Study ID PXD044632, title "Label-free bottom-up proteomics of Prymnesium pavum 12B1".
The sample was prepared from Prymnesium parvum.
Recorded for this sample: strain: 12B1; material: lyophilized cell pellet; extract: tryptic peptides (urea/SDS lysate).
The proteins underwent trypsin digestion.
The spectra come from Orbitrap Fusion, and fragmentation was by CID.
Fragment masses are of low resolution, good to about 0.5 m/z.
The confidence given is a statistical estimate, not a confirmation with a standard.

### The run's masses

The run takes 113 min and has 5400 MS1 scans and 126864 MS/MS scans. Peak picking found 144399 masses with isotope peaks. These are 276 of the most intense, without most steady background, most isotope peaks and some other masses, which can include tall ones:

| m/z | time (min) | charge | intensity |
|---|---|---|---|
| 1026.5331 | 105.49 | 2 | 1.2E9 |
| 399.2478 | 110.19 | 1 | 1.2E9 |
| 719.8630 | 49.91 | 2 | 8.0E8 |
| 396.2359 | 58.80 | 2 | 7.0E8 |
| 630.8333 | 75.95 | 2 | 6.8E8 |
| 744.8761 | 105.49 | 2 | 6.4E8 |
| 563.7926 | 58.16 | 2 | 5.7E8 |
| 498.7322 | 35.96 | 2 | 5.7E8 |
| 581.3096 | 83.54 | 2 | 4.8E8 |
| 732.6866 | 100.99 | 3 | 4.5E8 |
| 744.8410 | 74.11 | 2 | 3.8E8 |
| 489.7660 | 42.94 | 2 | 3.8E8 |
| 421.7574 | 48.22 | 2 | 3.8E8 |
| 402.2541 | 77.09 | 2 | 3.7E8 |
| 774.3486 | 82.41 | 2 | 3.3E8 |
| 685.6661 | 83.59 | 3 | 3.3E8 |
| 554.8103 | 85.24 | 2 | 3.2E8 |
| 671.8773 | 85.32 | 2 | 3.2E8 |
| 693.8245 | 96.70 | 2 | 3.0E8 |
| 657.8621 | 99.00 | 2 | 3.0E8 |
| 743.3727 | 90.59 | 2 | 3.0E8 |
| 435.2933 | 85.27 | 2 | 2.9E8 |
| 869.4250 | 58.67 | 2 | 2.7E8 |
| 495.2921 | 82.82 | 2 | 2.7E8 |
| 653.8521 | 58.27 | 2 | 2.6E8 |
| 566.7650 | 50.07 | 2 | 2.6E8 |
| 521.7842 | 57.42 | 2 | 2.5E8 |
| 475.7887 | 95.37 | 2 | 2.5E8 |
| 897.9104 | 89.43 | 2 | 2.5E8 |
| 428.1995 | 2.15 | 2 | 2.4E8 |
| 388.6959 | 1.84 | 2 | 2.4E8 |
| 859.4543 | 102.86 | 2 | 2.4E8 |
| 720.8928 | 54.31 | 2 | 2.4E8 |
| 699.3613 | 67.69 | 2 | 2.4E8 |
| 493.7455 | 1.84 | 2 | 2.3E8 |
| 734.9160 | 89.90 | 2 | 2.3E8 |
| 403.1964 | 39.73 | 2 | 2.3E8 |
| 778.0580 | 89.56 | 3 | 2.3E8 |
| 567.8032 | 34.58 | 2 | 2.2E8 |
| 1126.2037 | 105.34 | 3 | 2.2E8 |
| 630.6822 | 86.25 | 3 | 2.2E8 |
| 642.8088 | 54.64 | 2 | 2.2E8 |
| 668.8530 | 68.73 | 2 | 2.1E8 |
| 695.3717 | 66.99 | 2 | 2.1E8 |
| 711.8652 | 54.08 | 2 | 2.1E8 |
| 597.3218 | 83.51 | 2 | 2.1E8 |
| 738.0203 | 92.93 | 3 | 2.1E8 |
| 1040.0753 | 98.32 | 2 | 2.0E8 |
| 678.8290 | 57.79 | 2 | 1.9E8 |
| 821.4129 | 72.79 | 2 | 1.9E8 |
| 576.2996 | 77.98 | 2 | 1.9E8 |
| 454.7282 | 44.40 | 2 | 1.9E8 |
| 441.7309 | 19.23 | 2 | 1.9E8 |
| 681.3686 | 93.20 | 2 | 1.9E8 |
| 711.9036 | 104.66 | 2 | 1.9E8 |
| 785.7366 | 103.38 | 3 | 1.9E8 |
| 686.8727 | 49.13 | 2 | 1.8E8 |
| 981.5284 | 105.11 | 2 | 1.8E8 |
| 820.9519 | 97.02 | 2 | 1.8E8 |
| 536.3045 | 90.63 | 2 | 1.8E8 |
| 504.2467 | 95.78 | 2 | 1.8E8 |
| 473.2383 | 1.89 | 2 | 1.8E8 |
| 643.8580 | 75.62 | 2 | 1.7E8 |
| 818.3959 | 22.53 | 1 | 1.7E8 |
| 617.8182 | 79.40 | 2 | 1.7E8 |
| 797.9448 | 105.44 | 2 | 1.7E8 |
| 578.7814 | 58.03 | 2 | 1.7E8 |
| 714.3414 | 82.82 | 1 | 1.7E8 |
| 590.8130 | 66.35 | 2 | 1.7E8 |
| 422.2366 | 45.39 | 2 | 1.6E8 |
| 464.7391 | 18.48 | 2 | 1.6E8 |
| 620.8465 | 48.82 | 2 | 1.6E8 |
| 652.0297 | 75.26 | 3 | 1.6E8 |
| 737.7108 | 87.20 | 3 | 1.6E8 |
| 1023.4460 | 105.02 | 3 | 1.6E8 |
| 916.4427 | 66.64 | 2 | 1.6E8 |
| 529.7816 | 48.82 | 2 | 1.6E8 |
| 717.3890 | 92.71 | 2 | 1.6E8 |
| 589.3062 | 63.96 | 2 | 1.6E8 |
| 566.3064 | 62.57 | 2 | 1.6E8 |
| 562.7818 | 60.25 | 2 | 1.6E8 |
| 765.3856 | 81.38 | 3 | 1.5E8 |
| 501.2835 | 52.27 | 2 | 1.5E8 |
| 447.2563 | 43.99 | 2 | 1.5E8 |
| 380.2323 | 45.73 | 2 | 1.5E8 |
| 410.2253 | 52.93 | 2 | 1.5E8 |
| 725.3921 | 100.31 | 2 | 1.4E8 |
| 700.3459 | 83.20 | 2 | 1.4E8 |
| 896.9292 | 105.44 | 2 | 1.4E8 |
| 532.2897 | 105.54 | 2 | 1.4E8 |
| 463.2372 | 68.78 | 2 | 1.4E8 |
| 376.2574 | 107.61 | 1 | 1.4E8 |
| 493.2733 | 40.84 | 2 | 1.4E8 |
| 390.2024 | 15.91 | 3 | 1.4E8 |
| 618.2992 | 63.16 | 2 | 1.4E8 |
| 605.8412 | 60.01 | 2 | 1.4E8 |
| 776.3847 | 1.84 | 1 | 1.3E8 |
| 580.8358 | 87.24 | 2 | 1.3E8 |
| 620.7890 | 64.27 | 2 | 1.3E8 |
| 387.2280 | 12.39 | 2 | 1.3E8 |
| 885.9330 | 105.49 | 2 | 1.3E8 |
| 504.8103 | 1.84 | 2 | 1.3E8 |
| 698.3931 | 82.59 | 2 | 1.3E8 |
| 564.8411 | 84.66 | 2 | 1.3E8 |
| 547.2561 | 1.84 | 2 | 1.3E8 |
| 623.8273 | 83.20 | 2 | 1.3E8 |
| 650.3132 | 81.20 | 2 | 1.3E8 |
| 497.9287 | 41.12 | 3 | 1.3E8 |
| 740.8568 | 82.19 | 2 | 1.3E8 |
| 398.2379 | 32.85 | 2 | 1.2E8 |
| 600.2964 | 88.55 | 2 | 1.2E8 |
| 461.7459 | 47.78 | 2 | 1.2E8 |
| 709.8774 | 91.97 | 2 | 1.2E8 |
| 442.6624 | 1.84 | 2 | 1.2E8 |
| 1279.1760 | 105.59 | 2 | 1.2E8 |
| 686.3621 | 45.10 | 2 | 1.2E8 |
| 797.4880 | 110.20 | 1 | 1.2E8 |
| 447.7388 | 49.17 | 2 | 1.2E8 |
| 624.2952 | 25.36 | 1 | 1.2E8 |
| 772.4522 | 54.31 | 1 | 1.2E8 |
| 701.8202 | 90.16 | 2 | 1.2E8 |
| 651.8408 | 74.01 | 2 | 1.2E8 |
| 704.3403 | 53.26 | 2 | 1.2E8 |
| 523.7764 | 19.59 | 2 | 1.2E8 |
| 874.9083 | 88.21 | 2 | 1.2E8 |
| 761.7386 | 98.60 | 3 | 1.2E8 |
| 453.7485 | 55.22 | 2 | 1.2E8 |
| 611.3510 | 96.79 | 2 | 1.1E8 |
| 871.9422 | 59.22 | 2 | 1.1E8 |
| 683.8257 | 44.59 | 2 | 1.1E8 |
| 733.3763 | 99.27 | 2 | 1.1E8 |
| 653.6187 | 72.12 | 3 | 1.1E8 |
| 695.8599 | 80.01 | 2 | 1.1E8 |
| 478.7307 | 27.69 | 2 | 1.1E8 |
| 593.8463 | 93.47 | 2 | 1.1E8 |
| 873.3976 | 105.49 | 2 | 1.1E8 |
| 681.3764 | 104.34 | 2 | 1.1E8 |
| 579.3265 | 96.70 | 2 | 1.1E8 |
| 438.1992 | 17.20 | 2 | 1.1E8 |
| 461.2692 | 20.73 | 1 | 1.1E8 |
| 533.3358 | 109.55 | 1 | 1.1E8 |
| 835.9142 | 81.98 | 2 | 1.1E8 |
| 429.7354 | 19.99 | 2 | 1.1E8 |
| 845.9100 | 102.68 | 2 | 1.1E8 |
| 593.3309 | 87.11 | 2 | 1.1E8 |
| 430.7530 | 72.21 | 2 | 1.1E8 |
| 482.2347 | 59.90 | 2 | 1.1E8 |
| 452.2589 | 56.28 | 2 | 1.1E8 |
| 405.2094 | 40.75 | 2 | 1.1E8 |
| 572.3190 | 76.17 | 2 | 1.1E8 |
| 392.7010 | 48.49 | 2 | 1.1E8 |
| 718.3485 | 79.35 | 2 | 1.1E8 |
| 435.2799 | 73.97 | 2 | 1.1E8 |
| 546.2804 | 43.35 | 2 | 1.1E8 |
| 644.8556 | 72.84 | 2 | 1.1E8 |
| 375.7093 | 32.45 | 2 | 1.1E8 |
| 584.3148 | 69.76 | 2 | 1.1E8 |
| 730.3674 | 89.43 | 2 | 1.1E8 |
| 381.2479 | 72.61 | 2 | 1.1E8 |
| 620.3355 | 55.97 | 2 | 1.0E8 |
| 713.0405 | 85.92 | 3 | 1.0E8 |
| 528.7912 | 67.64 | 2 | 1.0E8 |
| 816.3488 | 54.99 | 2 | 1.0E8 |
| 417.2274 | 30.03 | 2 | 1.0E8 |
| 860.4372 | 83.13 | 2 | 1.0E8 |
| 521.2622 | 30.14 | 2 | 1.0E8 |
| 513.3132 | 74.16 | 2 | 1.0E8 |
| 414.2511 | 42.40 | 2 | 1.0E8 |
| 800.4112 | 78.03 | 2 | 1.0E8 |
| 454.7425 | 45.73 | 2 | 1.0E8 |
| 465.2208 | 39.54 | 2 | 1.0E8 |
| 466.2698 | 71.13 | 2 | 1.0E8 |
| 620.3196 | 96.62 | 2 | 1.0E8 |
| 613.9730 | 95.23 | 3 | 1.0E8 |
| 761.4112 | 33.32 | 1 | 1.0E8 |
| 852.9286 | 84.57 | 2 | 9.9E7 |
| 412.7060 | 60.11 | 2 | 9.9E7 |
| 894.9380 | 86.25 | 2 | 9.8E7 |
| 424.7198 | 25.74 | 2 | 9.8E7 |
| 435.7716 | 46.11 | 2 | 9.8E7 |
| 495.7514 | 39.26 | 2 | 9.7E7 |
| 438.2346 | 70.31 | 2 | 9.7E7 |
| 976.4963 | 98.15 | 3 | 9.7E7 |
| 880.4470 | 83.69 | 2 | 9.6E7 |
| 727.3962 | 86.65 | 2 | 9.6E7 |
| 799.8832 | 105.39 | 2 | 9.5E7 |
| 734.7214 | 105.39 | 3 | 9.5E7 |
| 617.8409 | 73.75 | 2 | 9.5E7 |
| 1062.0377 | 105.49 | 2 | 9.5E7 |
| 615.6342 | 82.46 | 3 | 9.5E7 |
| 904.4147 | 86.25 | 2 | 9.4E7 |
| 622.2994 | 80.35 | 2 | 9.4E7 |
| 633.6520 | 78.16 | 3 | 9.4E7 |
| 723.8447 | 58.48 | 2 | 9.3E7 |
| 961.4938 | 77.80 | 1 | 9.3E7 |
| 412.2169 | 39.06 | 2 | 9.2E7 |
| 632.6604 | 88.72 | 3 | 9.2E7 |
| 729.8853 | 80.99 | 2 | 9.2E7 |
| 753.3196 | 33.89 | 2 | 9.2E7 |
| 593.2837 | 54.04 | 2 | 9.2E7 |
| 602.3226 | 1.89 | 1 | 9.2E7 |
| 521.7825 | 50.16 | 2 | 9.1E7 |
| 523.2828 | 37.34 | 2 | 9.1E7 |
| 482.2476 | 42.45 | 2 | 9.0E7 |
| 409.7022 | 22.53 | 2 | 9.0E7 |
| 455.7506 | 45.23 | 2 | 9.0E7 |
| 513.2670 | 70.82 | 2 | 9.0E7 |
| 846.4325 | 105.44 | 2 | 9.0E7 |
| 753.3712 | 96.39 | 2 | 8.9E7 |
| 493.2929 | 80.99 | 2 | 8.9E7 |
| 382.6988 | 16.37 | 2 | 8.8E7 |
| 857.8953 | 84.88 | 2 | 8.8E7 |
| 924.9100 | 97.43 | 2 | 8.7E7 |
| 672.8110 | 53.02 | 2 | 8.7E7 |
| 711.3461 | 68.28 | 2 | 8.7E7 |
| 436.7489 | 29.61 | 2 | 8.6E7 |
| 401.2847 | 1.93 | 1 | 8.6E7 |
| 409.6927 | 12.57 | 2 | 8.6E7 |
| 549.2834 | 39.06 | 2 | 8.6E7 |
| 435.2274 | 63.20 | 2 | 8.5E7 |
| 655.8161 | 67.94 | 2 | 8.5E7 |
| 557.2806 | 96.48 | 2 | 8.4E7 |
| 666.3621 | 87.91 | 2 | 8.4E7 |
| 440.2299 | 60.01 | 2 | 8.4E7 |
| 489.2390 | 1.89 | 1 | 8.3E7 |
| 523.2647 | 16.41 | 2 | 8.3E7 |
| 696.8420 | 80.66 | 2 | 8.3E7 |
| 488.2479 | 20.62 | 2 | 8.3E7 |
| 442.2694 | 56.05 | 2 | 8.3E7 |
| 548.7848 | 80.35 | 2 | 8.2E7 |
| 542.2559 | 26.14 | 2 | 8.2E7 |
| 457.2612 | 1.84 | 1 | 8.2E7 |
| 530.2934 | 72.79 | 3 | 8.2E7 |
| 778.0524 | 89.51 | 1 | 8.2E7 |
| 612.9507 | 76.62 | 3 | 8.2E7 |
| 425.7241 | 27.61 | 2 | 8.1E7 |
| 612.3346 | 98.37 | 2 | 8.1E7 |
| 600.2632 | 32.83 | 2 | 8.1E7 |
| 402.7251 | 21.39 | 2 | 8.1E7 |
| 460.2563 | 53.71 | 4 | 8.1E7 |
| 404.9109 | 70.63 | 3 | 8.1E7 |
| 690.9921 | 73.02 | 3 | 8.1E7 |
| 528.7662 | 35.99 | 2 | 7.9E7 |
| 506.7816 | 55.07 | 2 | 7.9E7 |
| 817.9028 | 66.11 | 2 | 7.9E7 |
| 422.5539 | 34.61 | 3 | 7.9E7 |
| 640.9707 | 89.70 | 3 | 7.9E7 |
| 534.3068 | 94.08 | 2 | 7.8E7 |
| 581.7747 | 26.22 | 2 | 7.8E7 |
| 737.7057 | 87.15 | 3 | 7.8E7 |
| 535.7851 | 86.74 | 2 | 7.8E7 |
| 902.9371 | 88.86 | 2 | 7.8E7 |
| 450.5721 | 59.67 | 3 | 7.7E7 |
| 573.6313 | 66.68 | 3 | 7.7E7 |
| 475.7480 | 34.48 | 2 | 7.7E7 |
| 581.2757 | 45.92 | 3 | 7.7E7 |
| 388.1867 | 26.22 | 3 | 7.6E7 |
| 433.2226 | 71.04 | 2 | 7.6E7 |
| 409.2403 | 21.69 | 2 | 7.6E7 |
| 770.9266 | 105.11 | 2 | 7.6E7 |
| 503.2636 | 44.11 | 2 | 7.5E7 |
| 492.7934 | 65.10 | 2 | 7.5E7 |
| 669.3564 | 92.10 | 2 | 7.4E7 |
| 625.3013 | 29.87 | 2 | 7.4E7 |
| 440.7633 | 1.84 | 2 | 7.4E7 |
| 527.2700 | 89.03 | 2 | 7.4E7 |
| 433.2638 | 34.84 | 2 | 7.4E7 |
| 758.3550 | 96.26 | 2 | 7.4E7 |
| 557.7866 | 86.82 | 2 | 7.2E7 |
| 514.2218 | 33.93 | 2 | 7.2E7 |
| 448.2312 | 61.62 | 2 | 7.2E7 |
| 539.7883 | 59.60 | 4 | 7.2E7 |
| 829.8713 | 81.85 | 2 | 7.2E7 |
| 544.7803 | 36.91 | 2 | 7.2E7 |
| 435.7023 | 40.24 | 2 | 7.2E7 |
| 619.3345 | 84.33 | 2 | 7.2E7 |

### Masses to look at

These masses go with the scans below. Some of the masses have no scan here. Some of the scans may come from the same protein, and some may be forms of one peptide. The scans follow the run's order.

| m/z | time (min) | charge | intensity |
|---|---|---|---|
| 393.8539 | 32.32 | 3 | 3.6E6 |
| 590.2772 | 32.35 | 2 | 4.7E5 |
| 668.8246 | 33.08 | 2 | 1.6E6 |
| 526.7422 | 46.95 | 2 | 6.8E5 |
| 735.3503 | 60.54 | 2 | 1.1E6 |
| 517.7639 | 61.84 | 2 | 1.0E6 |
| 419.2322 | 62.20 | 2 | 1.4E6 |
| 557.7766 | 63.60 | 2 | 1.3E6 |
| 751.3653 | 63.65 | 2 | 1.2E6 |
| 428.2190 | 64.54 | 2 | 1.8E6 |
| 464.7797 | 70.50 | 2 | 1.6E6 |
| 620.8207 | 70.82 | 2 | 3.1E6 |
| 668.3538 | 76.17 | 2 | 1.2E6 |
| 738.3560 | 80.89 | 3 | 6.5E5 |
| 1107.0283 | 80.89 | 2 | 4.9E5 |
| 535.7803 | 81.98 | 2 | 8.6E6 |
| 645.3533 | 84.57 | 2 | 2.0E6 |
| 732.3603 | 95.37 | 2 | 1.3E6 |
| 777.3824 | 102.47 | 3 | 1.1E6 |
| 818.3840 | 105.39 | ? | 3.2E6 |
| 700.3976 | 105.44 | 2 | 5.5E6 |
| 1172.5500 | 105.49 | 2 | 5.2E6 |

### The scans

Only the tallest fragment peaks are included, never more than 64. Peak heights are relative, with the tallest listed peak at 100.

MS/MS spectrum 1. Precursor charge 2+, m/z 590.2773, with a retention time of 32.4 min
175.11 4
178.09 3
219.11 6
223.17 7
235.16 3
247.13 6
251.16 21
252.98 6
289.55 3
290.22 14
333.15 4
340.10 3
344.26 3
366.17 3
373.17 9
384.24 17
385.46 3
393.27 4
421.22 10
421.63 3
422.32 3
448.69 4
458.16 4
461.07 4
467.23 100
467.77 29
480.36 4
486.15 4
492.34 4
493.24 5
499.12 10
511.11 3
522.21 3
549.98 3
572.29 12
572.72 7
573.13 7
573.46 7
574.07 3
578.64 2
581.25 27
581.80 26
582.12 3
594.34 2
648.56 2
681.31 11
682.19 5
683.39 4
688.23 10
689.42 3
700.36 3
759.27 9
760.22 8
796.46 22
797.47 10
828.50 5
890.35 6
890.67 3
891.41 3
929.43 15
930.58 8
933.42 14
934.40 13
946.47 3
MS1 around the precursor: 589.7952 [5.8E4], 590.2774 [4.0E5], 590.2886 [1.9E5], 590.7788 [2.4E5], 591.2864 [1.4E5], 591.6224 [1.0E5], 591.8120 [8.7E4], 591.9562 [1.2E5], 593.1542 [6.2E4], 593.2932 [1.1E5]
Fragment matches:
175.11 y1 +R
333.15 y3 +GT
480.36 y4 +F
594.34 y5 +N
681.31 y6 +S
796.46 y7 +D
933.42 y8 +H
467.23 y8^2
247.13 b2 +FV
384.24 b3 +H
499.12 b4 +D
700.36 b6 +SN
366.17 b3-H2O
219.11 a2
581.25 precursor-H2O^2
682.19 y6 iso1
797.47 y7 iso1
Best candidate: FVHDSNFGTR
Assignment confidence: confident
Also possible: none
Protein: F5/8 type C domain-containing protein (AB1Y20_019181, A0AB34JTA6)

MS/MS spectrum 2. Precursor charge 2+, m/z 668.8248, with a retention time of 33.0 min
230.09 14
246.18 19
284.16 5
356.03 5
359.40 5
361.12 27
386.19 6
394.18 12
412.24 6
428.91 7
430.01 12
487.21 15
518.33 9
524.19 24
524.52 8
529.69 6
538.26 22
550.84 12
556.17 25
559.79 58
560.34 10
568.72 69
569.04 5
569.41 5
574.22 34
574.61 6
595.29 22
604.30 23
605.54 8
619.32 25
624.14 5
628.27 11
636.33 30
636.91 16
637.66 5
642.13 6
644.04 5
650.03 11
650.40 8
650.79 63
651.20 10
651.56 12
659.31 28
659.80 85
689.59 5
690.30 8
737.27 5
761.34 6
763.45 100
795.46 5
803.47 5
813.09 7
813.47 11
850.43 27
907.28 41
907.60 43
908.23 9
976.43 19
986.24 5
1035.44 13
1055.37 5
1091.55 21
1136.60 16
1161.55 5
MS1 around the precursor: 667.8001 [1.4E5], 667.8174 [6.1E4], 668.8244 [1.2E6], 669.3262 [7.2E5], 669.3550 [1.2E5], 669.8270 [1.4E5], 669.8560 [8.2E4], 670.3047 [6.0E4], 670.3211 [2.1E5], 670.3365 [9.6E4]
Fragment matches:
246.18 y2 +AR
361.12 y3 +D
524.19 y4 +Y
595.29 y5 +A
763.45 y7 +PA
850.43 y8 +S
907.60 y9 +G
1035.44 y10 +Q
518.33 y10^2
1136.60 y11 +T
568.72 y11^2
619.32 y12^2 +T
430.01 b4
487.21 b5 +G
574.22 b6 +S
813.47 b9 +PAA
976.43 b10 +Y
1091.55 b11 +D
559.79 y11-H2O^2
284.16 b3-H2O
412.24 b4-H2O
556.17 b6-H2O
795.46 b9-H2O
659.80 precursor-H2O^2
Best candidate: VTTQGSPAAYDAR
Assignment confidence: confident
Also possible: none
Protein: PDZ domain-containing protein (AB1Y20_000317, A0AB34K522)

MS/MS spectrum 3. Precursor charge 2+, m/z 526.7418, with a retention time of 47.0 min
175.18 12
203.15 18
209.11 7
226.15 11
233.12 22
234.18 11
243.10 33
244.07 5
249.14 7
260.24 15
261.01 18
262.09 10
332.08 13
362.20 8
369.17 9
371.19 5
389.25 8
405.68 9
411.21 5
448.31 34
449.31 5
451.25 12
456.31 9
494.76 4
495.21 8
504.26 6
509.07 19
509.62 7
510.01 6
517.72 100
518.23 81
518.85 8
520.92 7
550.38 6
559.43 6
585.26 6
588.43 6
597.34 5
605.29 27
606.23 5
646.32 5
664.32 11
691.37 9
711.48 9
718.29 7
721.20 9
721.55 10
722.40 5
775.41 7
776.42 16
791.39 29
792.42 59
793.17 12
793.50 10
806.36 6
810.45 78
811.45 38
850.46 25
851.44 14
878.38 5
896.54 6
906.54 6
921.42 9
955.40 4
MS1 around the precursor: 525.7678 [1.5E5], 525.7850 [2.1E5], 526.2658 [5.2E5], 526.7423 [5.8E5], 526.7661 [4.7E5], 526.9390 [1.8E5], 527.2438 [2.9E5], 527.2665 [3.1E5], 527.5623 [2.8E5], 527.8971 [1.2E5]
Fragment matches:
175.18 y1 +R
451.25 y3 +EF
550.38 y4 +V
664.32 y5 +N
850.46 y7 +EG
921.42 y8 +A
203.15 b2 +MA
332.08 b3 +E
389.25 b4 +G
878.38 b8
646.32 y5-H2O
371.19 b4-H2O
585.26 b6-NH3
517.72 precursor-H2O^2
851.44 y7 iso1
Best candidate: MAEGNVEFR
Assignment confidence: confident
Also possible: none
Protein: PDZ domain-containing protein (AB1Y20_003528, A0AB34J4W2)

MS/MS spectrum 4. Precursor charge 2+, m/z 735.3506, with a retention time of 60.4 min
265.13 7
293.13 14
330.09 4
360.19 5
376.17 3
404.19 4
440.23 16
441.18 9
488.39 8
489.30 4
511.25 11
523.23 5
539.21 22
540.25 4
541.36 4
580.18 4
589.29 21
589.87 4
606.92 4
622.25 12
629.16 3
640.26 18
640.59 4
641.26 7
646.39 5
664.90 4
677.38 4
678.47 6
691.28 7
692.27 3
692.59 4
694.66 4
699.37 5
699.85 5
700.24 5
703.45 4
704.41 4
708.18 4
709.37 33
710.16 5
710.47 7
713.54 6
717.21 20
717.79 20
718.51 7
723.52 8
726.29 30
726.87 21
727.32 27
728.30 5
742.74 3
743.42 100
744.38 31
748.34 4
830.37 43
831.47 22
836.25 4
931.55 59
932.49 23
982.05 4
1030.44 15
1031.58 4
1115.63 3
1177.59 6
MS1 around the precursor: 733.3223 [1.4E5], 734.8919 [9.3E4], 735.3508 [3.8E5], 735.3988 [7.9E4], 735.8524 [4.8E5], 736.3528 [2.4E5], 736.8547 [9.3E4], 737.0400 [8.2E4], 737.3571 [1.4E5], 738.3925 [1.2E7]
Fragment matches:
360.19 y3 +ANR
488.39 y5 +GA
589.29 y6 +T
646.39 y7 +G
743.42 y8 +P
830.37 y9 +S
931.55 y10 +T
1030.44 y11 +V
1177.59 y12 +F
293.13 b2 +YE
440.23 b3 +F
539.21 b4 +V
640.26 b5 +T
727.32 b6 +S
622.25 b5-H2O
709.37 b6-H2O
265.13 a2
511.25 a4
699.37 a6
726.29 precursor-H2O^2
540.25 b4 iso1
728.30 b6 iso1
744.38 y8 iso1
831.47 y9 iso1
932.49 y10 iso1
1031.58 y11 iso1
Best candidate: YEFVTSPGTGAANR
Assignment confidence: confident
Also possible: none
Protein: F5/8 type C domain-containing protein (AB1Y20_019181, A0AB34JTA6)

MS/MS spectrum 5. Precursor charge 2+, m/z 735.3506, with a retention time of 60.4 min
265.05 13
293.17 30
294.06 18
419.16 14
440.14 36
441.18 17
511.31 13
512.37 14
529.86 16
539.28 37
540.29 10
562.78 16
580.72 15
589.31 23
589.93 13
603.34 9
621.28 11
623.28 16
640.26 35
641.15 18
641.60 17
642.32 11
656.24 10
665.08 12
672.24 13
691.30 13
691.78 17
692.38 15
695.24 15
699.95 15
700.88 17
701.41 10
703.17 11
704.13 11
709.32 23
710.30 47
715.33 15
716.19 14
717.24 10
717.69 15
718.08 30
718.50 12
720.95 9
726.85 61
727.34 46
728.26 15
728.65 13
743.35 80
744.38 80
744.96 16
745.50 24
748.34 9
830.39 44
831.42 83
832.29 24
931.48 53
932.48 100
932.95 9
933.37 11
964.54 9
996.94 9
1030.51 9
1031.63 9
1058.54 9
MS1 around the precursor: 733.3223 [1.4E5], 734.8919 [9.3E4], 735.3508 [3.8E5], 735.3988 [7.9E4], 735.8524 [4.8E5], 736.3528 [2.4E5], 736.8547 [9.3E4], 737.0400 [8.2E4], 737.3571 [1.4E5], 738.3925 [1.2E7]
The same precursor as scan 4 and at about the same time. Recurring here: that scan's b4, b5, b6, y6, y8, y9, y10 and y11.
Fragment matches:
589.31 y6
743.35 y8 +PG
830.39 y9 +S
931.48 y10 +T
1030.51 y11 +V
293.17 b2 +YE
440.14 b3 +F
539.28 b4 +V
640.26 b5 +T
727.34 b6 +S
709.32 b6-H2O
265.05 a2
511.31 a4
540.29 b4 iso1
641.15 b5 iso1
728.26 b6 iso1
Best candidate: YEFVTSPGTGAANR
Assignment confidence: fairly confident
Also possible: none
Protein: F5/8 type C domain-containing protein (AB1Y20_019181, A0AB34JTA6)

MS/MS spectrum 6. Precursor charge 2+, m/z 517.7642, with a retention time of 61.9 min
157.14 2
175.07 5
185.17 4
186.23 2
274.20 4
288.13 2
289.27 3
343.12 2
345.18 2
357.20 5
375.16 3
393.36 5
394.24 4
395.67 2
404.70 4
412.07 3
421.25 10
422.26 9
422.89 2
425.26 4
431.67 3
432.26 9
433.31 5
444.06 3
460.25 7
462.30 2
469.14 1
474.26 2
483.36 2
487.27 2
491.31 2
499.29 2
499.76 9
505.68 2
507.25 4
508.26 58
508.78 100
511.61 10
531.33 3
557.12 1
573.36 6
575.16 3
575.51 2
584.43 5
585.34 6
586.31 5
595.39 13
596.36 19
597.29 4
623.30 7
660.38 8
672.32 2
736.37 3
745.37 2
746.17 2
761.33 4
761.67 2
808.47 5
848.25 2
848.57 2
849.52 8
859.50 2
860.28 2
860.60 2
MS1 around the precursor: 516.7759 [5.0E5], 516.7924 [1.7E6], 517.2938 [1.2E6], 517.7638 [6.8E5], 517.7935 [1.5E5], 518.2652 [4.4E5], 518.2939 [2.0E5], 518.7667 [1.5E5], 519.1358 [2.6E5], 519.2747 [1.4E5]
Fragment matches:
175.07 y1 +R
460.25 y3 +WV
573.36 y4 +I
660.38 y5 +S
375.16 b4
575.16 b6 +SI
860.60 b8 +WV
157.14 y1-H2O
357.20 b4-H2O
444.06 b5-H2O
508.78 precursor-H2O^2
Best candidate: GDTTSIWVR
Assignment confidence: confident
Also possible: none
Protein: UDP-galactose transporter (AB1Y20_012851, A0AB34IKI8)

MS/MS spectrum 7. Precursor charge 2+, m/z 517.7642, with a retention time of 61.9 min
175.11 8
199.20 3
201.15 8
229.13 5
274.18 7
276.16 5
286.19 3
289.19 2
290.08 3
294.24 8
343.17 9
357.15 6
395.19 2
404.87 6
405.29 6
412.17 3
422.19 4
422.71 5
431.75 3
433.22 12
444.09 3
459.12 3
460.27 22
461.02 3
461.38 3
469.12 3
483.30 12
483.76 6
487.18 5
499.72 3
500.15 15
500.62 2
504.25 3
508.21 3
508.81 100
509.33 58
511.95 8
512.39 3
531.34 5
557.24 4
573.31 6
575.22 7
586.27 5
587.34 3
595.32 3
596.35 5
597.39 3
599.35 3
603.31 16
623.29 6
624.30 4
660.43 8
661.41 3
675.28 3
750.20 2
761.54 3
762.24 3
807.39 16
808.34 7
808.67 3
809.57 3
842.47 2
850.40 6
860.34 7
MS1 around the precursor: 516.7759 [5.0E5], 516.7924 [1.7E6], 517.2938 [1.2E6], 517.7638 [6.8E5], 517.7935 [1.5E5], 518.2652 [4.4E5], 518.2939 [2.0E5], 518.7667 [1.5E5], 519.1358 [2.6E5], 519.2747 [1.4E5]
Same precursor as scan 6 and at about the same time. Recurring here: scan 6's b6, b8, y1, y3, y4 and y5.
Fragment matches:
175.11 y1 +R
460.27 y3 +WV
573.31 y4 +I
660.43 y5 +S
575.22 b6
860.34 b8 +WV
357.15 b4-H2O
444.09 b5-H2O
557.24 b6-H2O
842.47 b8-H2O
508.81 precursor-H2O^2
661.41 y5 iso1
Best candidate: GDTTSIWVR
Assignment confidence: confident
Also possible: none
Protein: UDP-galactose transporter (AB1Y20_012851, A0AB34IKI8)

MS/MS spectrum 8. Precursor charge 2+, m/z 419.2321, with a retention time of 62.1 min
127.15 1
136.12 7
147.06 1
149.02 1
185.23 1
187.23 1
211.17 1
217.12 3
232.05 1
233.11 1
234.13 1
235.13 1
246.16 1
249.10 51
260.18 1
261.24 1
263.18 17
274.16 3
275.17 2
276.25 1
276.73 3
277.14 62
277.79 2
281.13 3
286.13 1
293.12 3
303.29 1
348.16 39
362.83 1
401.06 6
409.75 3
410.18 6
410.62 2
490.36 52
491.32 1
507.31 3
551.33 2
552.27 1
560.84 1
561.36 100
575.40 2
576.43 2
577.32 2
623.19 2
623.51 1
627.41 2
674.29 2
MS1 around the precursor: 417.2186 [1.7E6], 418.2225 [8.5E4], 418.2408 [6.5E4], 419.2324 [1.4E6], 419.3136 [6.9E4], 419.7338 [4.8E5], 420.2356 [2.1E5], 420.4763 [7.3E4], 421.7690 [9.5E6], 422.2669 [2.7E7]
Fragment matches:
490.36 y4
561.36 y5 +A
281.13 y5^2
277.14 b2 +YL
348.16 b3 +A
249.10 a2
410.18 precursor-H2O^2
491.32 y4 iso1
Best candidate: YLAPFAR
Assignment confidence: tentative
Also possible: none
Protein: F5/8 type C domain-containing protein (AB1Y20_019181, A0AB34JTA6), if the peptide is right

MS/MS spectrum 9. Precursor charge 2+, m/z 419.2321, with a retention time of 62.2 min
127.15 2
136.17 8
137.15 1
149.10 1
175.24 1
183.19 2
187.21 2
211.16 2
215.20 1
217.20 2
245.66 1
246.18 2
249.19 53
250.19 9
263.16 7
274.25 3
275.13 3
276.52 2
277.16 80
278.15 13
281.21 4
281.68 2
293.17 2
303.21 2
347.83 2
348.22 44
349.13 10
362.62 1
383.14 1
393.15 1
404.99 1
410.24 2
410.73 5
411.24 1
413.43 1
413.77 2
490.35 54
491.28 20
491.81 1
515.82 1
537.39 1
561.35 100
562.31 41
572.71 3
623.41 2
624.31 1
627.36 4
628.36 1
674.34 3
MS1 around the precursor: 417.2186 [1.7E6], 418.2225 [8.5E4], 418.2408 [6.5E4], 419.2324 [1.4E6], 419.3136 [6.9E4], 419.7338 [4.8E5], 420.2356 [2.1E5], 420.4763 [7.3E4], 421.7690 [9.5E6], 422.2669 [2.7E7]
Fragment matches:
490.35 y4
561.35 y5 +A
281.21 y5^2
674.34 y6 +L
277.16 b2 +YL
348.22 b3 +A
249.19 a2
410.24 precursor-H2O^2
491.28 y4 iso1
562.31 y5 iso1
Best candidate: YLAPFAR
Assignment confidence: fairly confident
Also possible: none
Protein: F5/8 type C domain-containing protein (AB1Y20_019181, A0AB34JTA6)

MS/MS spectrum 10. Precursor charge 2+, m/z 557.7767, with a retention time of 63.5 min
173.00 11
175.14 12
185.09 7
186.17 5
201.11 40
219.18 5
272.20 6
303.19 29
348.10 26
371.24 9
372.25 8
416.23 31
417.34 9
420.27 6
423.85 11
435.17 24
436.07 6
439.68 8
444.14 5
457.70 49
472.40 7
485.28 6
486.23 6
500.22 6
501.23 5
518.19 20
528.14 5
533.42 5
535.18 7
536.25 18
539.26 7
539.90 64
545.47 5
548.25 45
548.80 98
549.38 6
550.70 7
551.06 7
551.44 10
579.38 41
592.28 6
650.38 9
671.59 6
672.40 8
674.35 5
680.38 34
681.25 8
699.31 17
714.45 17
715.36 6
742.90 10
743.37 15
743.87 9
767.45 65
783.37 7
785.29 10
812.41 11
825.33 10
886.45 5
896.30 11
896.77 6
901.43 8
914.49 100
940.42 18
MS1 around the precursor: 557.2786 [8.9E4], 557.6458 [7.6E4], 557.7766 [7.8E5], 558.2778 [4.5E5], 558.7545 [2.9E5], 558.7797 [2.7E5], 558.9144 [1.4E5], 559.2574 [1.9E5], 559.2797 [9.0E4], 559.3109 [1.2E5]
Fragment matches:
175.14 y1 +R
303.19 y2 +Q
416.23 y3 +I
579.38 y4 +Y
680.38 y5 +T
767.45 y6 +S
914.49 y7 +F
457.70 y7^2
201.11 b2 +AE
348.10 b3 +F
435.17 b4 +S
536.25 b5 +T
699.31 b6 +Y
812.41 b7 +I
940.42 b8 +Q
518.19 b5-H2O
173.00 a2
548.80 precursor-H2O^2
417.34 y3 iso1
436.07 b4 iso1
Best candidate: AEFSTYIQR
Assignment confidence: confident
Also possible: none
Protein: NADPH--hemoprotein reductase (AB1Y20_009915, A0AB34K3F1)

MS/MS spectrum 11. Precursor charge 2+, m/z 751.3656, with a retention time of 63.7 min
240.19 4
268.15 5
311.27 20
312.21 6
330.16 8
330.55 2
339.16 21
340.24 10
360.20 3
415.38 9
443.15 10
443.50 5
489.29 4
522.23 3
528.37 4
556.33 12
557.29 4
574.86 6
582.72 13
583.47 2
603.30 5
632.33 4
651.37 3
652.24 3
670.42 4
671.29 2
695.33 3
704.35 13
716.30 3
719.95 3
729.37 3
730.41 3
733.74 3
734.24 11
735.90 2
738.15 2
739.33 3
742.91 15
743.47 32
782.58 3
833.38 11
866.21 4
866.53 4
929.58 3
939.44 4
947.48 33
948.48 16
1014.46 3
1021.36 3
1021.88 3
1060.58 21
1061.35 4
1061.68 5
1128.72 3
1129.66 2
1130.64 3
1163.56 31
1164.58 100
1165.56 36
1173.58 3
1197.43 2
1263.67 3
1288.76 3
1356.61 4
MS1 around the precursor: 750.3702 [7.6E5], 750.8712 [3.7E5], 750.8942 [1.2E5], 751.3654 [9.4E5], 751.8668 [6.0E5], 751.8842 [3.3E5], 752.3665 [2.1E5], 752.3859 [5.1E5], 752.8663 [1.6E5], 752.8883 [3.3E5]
Fragment matches:
522.23 y4
738.15 y6 +SE
1163.56 y10
582.72 y10^2
240.19 b3 +APA
339.16 b4 +V
311.27 a4
833.38 b9-H2O or y7-H2O
Best candidate: APAVPQSLSESEMR
Assignment confidence: fairly confident
Also possible: none
Protein: PDZ domain-containing protein (AB1Y20_000317, A0AB34K522)

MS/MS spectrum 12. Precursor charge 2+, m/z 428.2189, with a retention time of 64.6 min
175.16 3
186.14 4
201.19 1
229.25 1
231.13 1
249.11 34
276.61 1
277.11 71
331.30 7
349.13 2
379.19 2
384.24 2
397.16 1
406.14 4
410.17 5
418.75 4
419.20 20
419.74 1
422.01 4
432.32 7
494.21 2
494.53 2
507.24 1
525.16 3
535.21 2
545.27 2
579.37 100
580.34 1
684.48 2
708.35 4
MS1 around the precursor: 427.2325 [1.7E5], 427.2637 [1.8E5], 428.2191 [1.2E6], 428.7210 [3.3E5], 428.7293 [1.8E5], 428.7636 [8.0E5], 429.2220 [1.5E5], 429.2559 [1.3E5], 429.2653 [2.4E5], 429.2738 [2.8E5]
Fragment matches:
175.16 y1 +R
331.30 y3 +GV
432.32 y4 +T
579.37 y5 +F
708.35 y6 +E
277.11 b2 +FE
525.16 b4 +FT
406.14 b3-H2O
249.11 a2
419.20 precursor-H2O^2
580.34 y5 iso1
Best candidate: FEFTGVR
Assignment confidence: confident
Also possible: none
Protein: F5/8 type C domain-containing protein (AB1Y20_019181, A0AB34JTA6)

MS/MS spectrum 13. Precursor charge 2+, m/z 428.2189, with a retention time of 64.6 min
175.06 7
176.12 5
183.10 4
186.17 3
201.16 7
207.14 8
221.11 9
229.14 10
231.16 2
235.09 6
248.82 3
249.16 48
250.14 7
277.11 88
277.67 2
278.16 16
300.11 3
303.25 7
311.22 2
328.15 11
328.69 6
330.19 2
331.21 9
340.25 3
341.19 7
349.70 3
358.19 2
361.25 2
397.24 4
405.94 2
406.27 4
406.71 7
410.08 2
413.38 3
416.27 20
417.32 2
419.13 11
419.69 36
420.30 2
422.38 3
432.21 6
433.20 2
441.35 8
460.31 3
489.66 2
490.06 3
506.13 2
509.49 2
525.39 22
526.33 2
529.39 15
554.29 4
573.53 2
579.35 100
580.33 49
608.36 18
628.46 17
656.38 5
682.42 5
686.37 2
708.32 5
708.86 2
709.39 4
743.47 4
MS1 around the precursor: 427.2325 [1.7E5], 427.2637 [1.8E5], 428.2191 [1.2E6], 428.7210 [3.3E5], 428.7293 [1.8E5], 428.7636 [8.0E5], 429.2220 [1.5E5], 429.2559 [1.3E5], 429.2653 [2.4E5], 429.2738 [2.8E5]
Same precursor as scan 12 and at about the same time. The peaks in common include that scan's b2, b4, y1, y3, y4, y5 and y6.
Fragment matches:
175.06 y1 +R
331.21 y3 +GV
432.21 y4 +T
579.35 y5 +F
708.32 y6 +E
277.11 b2 +FE
525.39 b4 +FT
406.27 b3-H2O
249.16 a2
554.29 a5
419.69 precursor-H2O^2
526.33 b4 iso1
580.33 y5 iso1
Best candidate: FEFTGVR
Assignment confidence: fairly confident
Also possible: none
Protein: F5/8 type C domain-containing protein (AB1Y20_019181, A0AB34JTA6)

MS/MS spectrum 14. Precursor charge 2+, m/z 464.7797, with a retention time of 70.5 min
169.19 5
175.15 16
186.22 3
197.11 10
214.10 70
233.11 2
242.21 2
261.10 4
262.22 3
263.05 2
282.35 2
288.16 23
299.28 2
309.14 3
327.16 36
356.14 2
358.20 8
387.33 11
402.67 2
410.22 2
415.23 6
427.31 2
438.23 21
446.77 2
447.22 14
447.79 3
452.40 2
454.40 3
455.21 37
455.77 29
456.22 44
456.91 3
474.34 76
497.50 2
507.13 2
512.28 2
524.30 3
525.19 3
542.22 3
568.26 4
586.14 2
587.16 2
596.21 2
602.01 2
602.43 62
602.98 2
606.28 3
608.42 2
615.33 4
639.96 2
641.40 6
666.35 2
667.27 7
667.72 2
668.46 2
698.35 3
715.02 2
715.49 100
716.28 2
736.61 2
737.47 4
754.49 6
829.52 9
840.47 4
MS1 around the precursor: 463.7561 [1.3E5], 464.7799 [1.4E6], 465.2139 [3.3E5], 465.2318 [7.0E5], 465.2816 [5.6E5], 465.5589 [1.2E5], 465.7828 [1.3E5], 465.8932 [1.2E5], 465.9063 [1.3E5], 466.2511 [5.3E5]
Fragment matches:
175.15 y1 +R
288.16 y2 +L
387.33 y3 +V
474.34 y4 +S
602.43 y5 +Q
715.49 y6 +L
358.20 y6^2
829.52 y7 +N
214.10 b2 +VN
327.16 b3 +L
455.21 b4 +Q
641.40 b6 +SV
754.49 b7 +L
197.11 b2-NH3
309.14 b3-H2O
438.23 b4-NH3
524.30 b5-H2O
737.47 b7-NH3
186.22 a2
299.28 a3
427.31 a4
456.22 precursor-H2O^2
Best candidate: VNLQSVLR
Assignment confidence: confident
Also possible: none
Protein: F5/8 type C domain-containing protein (AB1Y20_019181, A0AB34JTA6)

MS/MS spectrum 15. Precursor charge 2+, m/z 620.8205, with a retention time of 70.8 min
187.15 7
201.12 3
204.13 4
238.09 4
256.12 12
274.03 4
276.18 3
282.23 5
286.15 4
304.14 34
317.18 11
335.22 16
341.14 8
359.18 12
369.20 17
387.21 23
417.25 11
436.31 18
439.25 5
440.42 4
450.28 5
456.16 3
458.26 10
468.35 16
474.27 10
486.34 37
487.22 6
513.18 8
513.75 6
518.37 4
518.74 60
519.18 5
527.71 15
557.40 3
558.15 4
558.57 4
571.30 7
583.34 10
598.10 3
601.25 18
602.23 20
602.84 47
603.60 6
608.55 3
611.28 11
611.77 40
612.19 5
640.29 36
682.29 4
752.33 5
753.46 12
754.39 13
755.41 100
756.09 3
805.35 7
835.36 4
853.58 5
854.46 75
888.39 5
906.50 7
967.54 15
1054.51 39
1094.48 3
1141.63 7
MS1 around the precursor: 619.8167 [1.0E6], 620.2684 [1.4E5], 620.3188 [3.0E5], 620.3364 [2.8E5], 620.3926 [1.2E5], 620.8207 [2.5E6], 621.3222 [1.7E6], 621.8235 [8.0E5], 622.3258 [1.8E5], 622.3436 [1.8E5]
Fragment matches:
335.22 y3 +STK
436.31 y4 +T
583.34 y5 +F
640.29 y6 +G
755.41 y7 +D
854.46 y8 +V
967.54 y9 +L
1054.51 y10 +S
527.71 y10^2
1141.63 y11 +S
571.30 y11^2
187.15 b2 +VS
274.03 b3 +S
387.21 b4 +L
486.34 b5 +V
601.25 b6 +D
805.35 b8 +GF
906.50 b9 +T
1094.48 b11 +ST
317.18 y3-H2O
256.12 b3-H2O
369.20 b4-H2O
468.35 b5-H2O
888.39 b9-H2O
359.18 a4
458.26 a5
611.77 precursor-H2O^2
487.22 b5 iso1
Best candidate: VSSLVDGFTSTK
Assignment confidence: confident
Also possible: none
Protein: F5/8 type C domain-containing protein (AB1Y20_019181, A0AB34JTA6)

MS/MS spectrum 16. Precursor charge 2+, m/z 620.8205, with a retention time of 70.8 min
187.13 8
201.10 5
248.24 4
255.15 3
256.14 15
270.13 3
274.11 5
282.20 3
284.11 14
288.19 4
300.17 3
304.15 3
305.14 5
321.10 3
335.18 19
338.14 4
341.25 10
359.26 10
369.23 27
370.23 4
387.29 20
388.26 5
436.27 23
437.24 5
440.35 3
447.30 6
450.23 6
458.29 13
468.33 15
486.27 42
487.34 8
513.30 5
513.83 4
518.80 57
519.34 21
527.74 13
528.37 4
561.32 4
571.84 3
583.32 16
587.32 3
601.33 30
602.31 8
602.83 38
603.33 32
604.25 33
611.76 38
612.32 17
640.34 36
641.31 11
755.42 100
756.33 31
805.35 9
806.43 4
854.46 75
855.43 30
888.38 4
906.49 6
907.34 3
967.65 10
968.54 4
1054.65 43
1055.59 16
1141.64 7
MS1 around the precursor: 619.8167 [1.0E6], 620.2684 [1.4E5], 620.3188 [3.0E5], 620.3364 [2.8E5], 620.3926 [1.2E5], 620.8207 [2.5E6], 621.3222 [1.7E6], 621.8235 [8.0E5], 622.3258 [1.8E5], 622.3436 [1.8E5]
The same precursor as scan 15 and at about the same time. Shared peaks include that scan's y5, y6, y7, y8, y9, y10, y10^2 and y11.
Fragment matches:
248.24 y2 +TK
335.18 y3 +S
436.27 y4 +T
583.32 y5 +F
640.34 y6 +G
755.42 y7 +D
854.46 y8 +V
967.65 y9 +L
1054.65 y10 +S
527.74 y10^2
1141.64 y11 +S
187.13 b2 +VS
274.11 b3 +S
387.29 b4 +L
486.27 b5 +V
601.33 b6 +D
805.35 b8 +GF
906.49 b9 +T
256.14 b3-H2O
369.23 b4-H2O
468.33 b5-H2O
888.38 b9-H2O
359.26 a4
458.29 a5
611.76 precursor-H2O^2
388.26 b4 iso1
437.24 y4 iso1
487.34 b5 iso1
602.31 b6 iso1
641.31 y6 iso1
756.33 y7 iso1
806.43 b8 iso1
855.43 y8 iso1
907.34 b9 iso1
968.54 y9 iso1
1055.59 y10 iso1
Best candidate: VSSLVDGFTSTK
Assignment confidence: confident
Also possible: none
Protein: F5/8 type C domain-containing protein (AB1Y20_019181, A0AB34JTA6)

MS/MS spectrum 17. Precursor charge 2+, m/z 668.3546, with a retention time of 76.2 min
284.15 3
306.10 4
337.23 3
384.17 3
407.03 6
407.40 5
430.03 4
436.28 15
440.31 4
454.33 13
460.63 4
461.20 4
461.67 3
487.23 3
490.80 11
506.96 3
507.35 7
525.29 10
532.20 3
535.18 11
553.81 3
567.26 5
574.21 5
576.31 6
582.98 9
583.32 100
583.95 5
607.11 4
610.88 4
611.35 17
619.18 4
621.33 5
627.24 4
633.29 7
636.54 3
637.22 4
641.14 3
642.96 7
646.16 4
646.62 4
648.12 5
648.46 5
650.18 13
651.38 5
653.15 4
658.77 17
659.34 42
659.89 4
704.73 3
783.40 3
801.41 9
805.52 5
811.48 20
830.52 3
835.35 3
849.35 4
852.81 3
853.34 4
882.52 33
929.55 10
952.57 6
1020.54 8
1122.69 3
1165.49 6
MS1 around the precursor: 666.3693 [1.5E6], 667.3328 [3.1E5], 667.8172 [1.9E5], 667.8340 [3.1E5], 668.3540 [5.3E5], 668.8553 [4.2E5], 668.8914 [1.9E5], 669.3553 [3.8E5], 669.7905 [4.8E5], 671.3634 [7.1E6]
Fragment matches:
306.10 y2 +MR
535.18 y4 +QT
648.46 y5 +I
811.48 y6 +Y
882.52 y7 +A
1165.49 y10 +PSV
583.32 y10^2
454.33 b5
525.29 b6 +A
801.41 b8 +YI
929.55 b9 +Q
337.23 b4-H2O
436.28 b5-H2O
507.35 b6-H2O
783.40 b8-H2O
659.34 precursor-H2O^2
Best candidate: VAPSVAYIQTMR
Assignment confidence: confident
Also possible: none
Protein: PDZ domain-containing protein (AB1Y20_000317, A0AB34K522)

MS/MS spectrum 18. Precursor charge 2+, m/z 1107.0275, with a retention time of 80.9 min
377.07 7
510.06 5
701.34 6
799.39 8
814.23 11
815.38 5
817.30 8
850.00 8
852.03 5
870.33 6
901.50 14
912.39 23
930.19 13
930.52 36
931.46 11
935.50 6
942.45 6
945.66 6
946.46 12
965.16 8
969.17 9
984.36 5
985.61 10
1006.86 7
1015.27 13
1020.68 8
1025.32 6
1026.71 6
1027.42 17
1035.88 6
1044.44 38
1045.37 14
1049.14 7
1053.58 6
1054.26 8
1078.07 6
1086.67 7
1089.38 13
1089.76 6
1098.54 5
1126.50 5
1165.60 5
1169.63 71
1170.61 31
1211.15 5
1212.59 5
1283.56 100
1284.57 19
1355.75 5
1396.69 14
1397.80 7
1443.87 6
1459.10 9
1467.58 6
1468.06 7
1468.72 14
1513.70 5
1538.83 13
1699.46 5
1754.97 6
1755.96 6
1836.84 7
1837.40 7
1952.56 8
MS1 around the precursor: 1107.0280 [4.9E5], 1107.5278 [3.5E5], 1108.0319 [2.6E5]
Fragment matches:
377.07 y3 +DSR
814.23 y8
901.50 y9 +S
1015.27 y10 +N
1169.63 y12 +PG
1283.56 y13 +N
1396.69 y14 +I
1467.58 y15 +A
1538.83 y16 +A
1754.97 y18 +TD
817.30 b8
930.52 b9 +I
1044.44 b10 +N
1513.70 b16
1836.84 b19 +PLL
799.39 b8-H2O
912.39 b9-H2O
1027.42 b10-NH3
815.38 y8 iso1
931.46 b9 iso1
1045.37 b10 iso1
1170.61 y12 iso1
1284.57 y13 iso1
1397.80 y14 iso1
1755.96 y18 iso1
Best candidate: GC[Carbamidomethyl]IQTDAAINPGNSGGPLLDSR
Assignment confidence: confident
Also possible: none
Protein: PDZ domain-containing protein (AB1Y20_000317, A0AB34K522)

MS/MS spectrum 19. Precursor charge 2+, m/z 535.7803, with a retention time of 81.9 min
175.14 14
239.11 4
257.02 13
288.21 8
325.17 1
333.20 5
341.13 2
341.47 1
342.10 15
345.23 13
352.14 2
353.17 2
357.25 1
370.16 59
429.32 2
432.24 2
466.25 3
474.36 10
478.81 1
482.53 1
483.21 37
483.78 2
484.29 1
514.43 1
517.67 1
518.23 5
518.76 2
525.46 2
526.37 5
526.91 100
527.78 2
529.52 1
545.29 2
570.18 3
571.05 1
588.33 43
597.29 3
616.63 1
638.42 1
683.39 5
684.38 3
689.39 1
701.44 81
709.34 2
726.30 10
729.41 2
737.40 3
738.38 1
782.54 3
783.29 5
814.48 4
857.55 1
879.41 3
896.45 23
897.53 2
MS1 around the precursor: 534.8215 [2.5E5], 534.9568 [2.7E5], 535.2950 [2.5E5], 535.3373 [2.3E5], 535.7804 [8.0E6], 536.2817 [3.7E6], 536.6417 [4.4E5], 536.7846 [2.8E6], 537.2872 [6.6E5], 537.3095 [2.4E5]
Fragment matches:
175.14 y1 +R
288.21 y2 +L
345.23 y3 +G
474.36 y4 +E
526.37 b6
597.29 b7 +A
726.30 b8 +E
783.29 b9 +G
896.45 b10 +L
879.41 b10-NH3
526.91 precursor-H2O^2
897.53 b10 iso1
Best candidate: QPAAASAEGLR
Assignment confidence: leaning
Also possible: none
Protein: Glycosyltransferase family 32 protein (AB1Y20_000243, A0AB34K4B1), if the peptide is right

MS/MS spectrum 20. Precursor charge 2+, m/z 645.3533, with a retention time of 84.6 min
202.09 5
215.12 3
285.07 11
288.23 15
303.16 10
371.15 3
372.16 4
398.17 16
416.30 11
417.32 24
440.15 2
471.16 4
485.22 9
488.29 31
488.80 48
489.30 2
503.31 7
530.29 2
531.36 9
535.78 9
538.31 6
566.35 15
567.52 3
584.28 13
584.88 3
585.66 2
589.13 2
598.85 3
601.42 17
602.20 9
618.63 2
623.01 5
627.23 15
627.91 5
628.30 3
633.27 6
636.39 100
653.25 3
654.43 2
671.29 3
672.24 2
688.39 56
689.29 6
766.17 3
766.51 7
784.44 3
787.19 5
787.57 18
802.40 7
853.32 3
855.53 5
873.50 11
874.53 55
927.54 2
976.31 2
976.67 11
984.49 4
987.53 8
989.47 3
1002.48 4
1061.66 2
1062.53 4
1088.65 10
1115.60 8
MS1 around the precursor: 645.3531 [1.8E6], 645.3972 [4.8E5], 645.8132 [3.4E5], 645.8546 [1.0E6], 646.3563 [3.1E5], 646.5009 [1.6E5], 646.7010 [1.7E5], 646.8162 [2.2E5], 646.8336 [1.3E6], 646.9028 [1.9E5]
Fragment matches:
288.23 y2 +IR
417.32 y3 +E
488.29 y4 +A
601.42 y5 +L
688.39 y6 +S
787.57 y7 +V
874.53 y8 +S
987.53 y9 +L
1088.65 y10 +T
202.09 b2 +SN
303.16 b3 +T
416.30 b4 +L
503.31 b5 +S
802.40 b8 +VSL
873.50 b9 +A
1002.48 b10 +E
1115.60 b11 +I
285.07 b3-H2O
398.17 b4-H2O
485.22 b5-H2O
784.44 b8-H2O
855.53 b9-H2O
984.49 b10-H2O
584.28 b6-H2O or y5-NH3
636.39 precursor-H2O^2
Best candidate: SNTLSVSLAEIR
Assignment confidence: confident
Also possible: none
Protein: F5/8 type C domain-containing protein (AB1Y20_019181, A0AB34JTA6)

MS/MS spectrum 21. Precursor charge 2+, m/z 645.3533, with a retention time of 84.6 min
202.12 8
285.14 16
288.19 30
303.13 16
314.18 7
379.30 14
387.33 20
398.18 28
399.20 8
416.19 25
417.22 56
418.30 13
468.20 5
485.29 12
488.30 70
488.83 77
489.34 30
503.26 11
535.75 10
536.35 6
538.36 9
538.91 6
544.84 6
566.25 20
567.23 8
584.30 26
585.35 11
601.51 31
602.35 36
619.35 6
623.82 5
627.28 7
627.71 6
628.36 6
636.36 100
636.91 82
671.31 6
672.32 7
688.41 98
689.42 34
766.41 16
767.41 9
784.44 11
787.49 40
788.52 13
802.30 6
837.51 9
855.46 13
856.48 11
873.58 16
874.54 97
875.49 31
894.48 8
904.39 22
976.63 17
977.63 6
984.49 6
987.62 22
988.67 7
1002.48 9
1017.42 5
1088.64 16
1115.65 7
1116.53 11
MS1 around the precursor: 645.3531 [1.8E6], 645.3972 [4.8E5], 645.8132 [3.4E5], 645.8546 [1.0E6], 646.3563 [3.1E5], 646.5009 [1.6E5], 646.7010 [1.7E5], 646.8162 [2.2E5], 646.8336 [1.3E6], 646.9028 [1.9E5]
Same precursor as scan 20 and at about the same time. Recurring here: scan 20's y3, y4, y5, y6, y7, y8, y9 and y10.
Fragment matches:
288.19 y2 +IR
417.22 y3 +E
488.30 y4 +A
601.51 y5 +L
688.41 y6 +S
787.49 y7 +V
874.54 y8 +S
987.62 y9 +L
1088.64 y10 +T
544.84 y10^2
202.12 b2 +SN
303.13 b3 +T
416.19 b4 +L
503.26 b5 +S
602.35 b6 +V
802.30 b8 +SL
873.58 b9 +A
1002.48 b10 +E
1115.65 b11 +I
285.14 b3-H2O
398.18 b4-H2O
485.29 b5-H2O
584.30 b6-H2O
672.32 b7-NH3
784.44 b8-H2O
855.46 b9-H2O
984.49 b10-H2O
636.36 precursor-H2O^2
418.30 y3 iso1
788.52 y7 iso1
875.49 y8 iso1
988.67 y9 iso1
Best candidate: SNTLSVSLAEIR
Assignment confidence: confident
Also possible: none
Protein: F5/8 type C domain-containing protein (AB1Y20_019181, A0AB34JTA6)

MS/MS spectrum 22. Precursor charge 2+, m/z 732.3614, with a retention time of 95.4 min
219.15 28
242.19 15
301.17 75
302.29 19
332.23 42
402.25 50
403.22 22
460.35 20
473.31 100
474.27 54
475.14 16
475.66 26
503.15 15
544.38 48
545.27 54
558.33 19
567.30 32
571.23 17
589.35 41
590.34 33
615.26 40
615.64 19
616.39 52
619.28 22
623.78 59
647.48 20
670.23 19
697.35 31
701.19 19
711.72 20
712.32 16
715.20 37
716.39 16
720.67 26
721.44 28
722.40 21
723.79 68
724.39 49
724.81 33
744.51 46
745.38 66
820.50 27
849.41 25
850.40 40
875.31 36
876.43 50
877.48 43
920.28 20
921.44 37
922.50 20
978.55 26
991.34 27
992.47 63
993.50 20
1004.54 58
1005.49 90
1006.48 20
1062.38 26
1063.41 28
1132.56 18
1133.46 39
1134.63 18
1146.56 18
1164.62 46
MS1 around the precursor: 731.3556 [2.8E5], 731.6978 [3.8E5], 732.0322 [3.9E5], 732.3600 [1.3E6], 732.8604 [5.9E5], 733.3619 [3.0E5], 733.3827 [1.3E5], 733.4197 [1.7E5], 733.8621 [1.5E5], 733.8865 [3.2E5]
Fragment matches:
301.17 y3 +GPK
402.25 y4 +T
473.31 y5 +A
544.38 y6 +A
615.26 y7 +A
744.51 y8 +E
875.31 y9 +M
1004.54 y10 +E
1132.56 y11 +Q
219.15 b2 +AF
332.23 b3 +L
460.35 b4 +Q
589.35 b5 +E
849.41 b7 +ME
991.34 b9 +AA
1062.38 b10 +A
571.23 b5-H2O
1146.56 b11-NH3
Best candidate: AFLQEMEAAATGPK
Assignment confidence: confident
Also possible: none
Protein: NADPH--hemoprotein reductase (AB1Y20_009915, A0AB34K3F1)

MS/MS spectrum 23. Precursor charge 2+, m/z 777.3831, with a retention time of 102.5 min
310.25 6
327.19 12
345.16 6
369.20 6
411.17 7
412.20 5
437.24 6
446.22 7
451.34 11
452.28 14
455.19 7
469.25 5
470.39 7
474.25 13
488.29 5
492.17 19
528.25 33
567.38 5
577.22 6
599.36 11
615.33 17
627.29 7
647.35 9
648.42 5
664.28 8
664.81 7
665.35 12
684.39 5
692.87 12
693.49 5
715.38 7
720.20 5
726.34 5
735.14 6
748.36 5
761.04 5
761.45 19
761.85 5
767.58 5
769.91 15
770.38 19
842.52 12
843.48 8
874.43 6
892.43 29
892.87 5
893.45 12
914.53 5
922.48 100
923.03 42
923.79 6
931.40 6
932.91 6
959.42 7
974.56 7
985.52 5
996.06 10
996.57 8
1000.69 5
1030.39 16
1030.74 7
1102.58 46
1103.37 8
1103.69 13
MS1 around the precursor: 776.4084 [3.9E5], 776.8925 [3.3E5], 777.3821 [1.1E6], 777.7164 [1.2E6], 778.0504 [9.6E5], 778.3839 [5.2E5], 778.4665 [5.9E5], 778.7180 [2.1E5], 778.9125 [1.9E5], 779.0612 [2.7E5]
Fragment matches: no ion series assigned
Best candidate: no confident match

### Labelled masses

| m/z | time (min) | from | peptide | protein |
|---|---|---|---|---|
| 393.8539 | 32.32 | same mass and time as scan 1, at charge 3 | FVHDSNFGTR | F5/8 type C domain-containing protein (A0AB34JTA6) |
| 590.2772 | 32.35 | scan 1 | FVHDSNFGTR | F5/8 type C domain-containing protein (A0AB34JTA6) |
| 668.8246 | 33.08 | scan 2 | VTTQGSPAAYDAR | PDZ domain-containing protein (A0AB34K522) |
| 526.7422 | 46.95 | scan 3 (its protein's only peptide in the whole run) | MAEGNVEFR | PDZ domain-containing protein (A0AB34J4W2) (rests on one peptide) |
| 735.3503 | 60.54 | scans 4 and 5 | YEFVTSPGTGAANR | F5/8 type C domain-containing protein (A0AB34JTA6) |
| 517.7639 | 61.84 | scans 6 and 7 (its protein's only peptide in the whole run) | GDTTSIWVR | UDP-galactose transporter (A0AB34IKI8) (rests on one peptide) |
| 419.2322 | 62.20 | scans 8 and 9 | YLAPFAR | F5/8 type C domain-containing protein (A0AB34JTA6) |
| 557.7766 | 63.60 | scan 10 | AEFSTYIQR | NADPH--hemoprotein reductase (A0AB34K3F1) |
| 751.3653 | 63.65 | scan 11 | APAVPQSLSESEMR | PDZ domain-containing protein (A0AB34K522) |
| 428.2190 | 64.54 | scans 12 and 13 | FEFTGVR | F5/8 type C domain-containing protein (A0AB34JTA6) |
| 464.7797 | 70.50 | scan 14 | VNLQSVLR | F5/8 type C domain-containing protein (A0AB34JTA6) |
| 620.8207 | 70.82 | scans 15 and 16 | VSSLVDGFTSTK | F5/8 type C domain-containing protein (A0AB34JTA6) |
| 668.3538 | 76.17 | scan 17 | VAPSVAYIQTMR | PDZ domain-containing protein (A0AB34K522) |
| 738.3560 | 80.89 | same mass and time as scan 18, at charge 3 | GC[Carbamidomethyl]IQTDAAINPGNSGGPLLDSR | PDZ domain-containing protein (A0AB34K522) |
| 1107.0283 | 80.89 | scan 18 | GC[Carbamidomethyl]IQTDAAINPGNSGGPLLDSR | PDZ domain-containing protein (A0AB34K522) |
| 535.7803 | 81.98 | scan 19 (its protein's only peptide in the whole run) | QPAAASAEGLR (uncertain) | Glycosyltransferase family 32 protein (A0AB34K4B1), if the peptide is right (rests on one peptide) |
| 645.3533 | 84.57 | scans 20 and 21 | SNTLSVSLAEIR | F5/8 type C domain-containing protein (A0AB34JTA6) |
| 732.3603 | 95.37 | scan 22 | AFLQEMEAAATGPK | NADPH--hemoprotein reductase (A0AB34K3F1) |
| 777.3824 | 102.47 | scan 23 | unknown | - |
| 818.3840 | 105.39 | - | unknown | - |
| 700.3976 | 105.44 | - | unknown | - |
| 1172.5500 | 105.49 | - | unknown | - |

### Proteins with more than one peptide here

- Scans 1, 4, 5, 9, 12, 13, 14, 15, 16, 20 and 21: 7 peptides of F5/8 type C domain-containing protein (AB1Y20_019181, A0AB34JTA6). These scans cover residues 263-270, 410-421, 571-577, 690-696, 770-781, 846-859 and 1183-1192 of its 3481 residues. Scan 8 may belong here too.
- Scans 2, 11, 17 and 18: 4 peptides of PDZ domain-containing protein (AB1Y20_000317, A0AB34K522). These scans cover residues 75-88, 96-107, 159-171 and 247-268 of its 433 residues.
- Scans 10 and 22: 2 peptides of NADPH--hemoprotein reductase (AB1Y20_009915, A0AB34K3F1). These scans cover residues 406-414 and 529-542 of its 665 residues.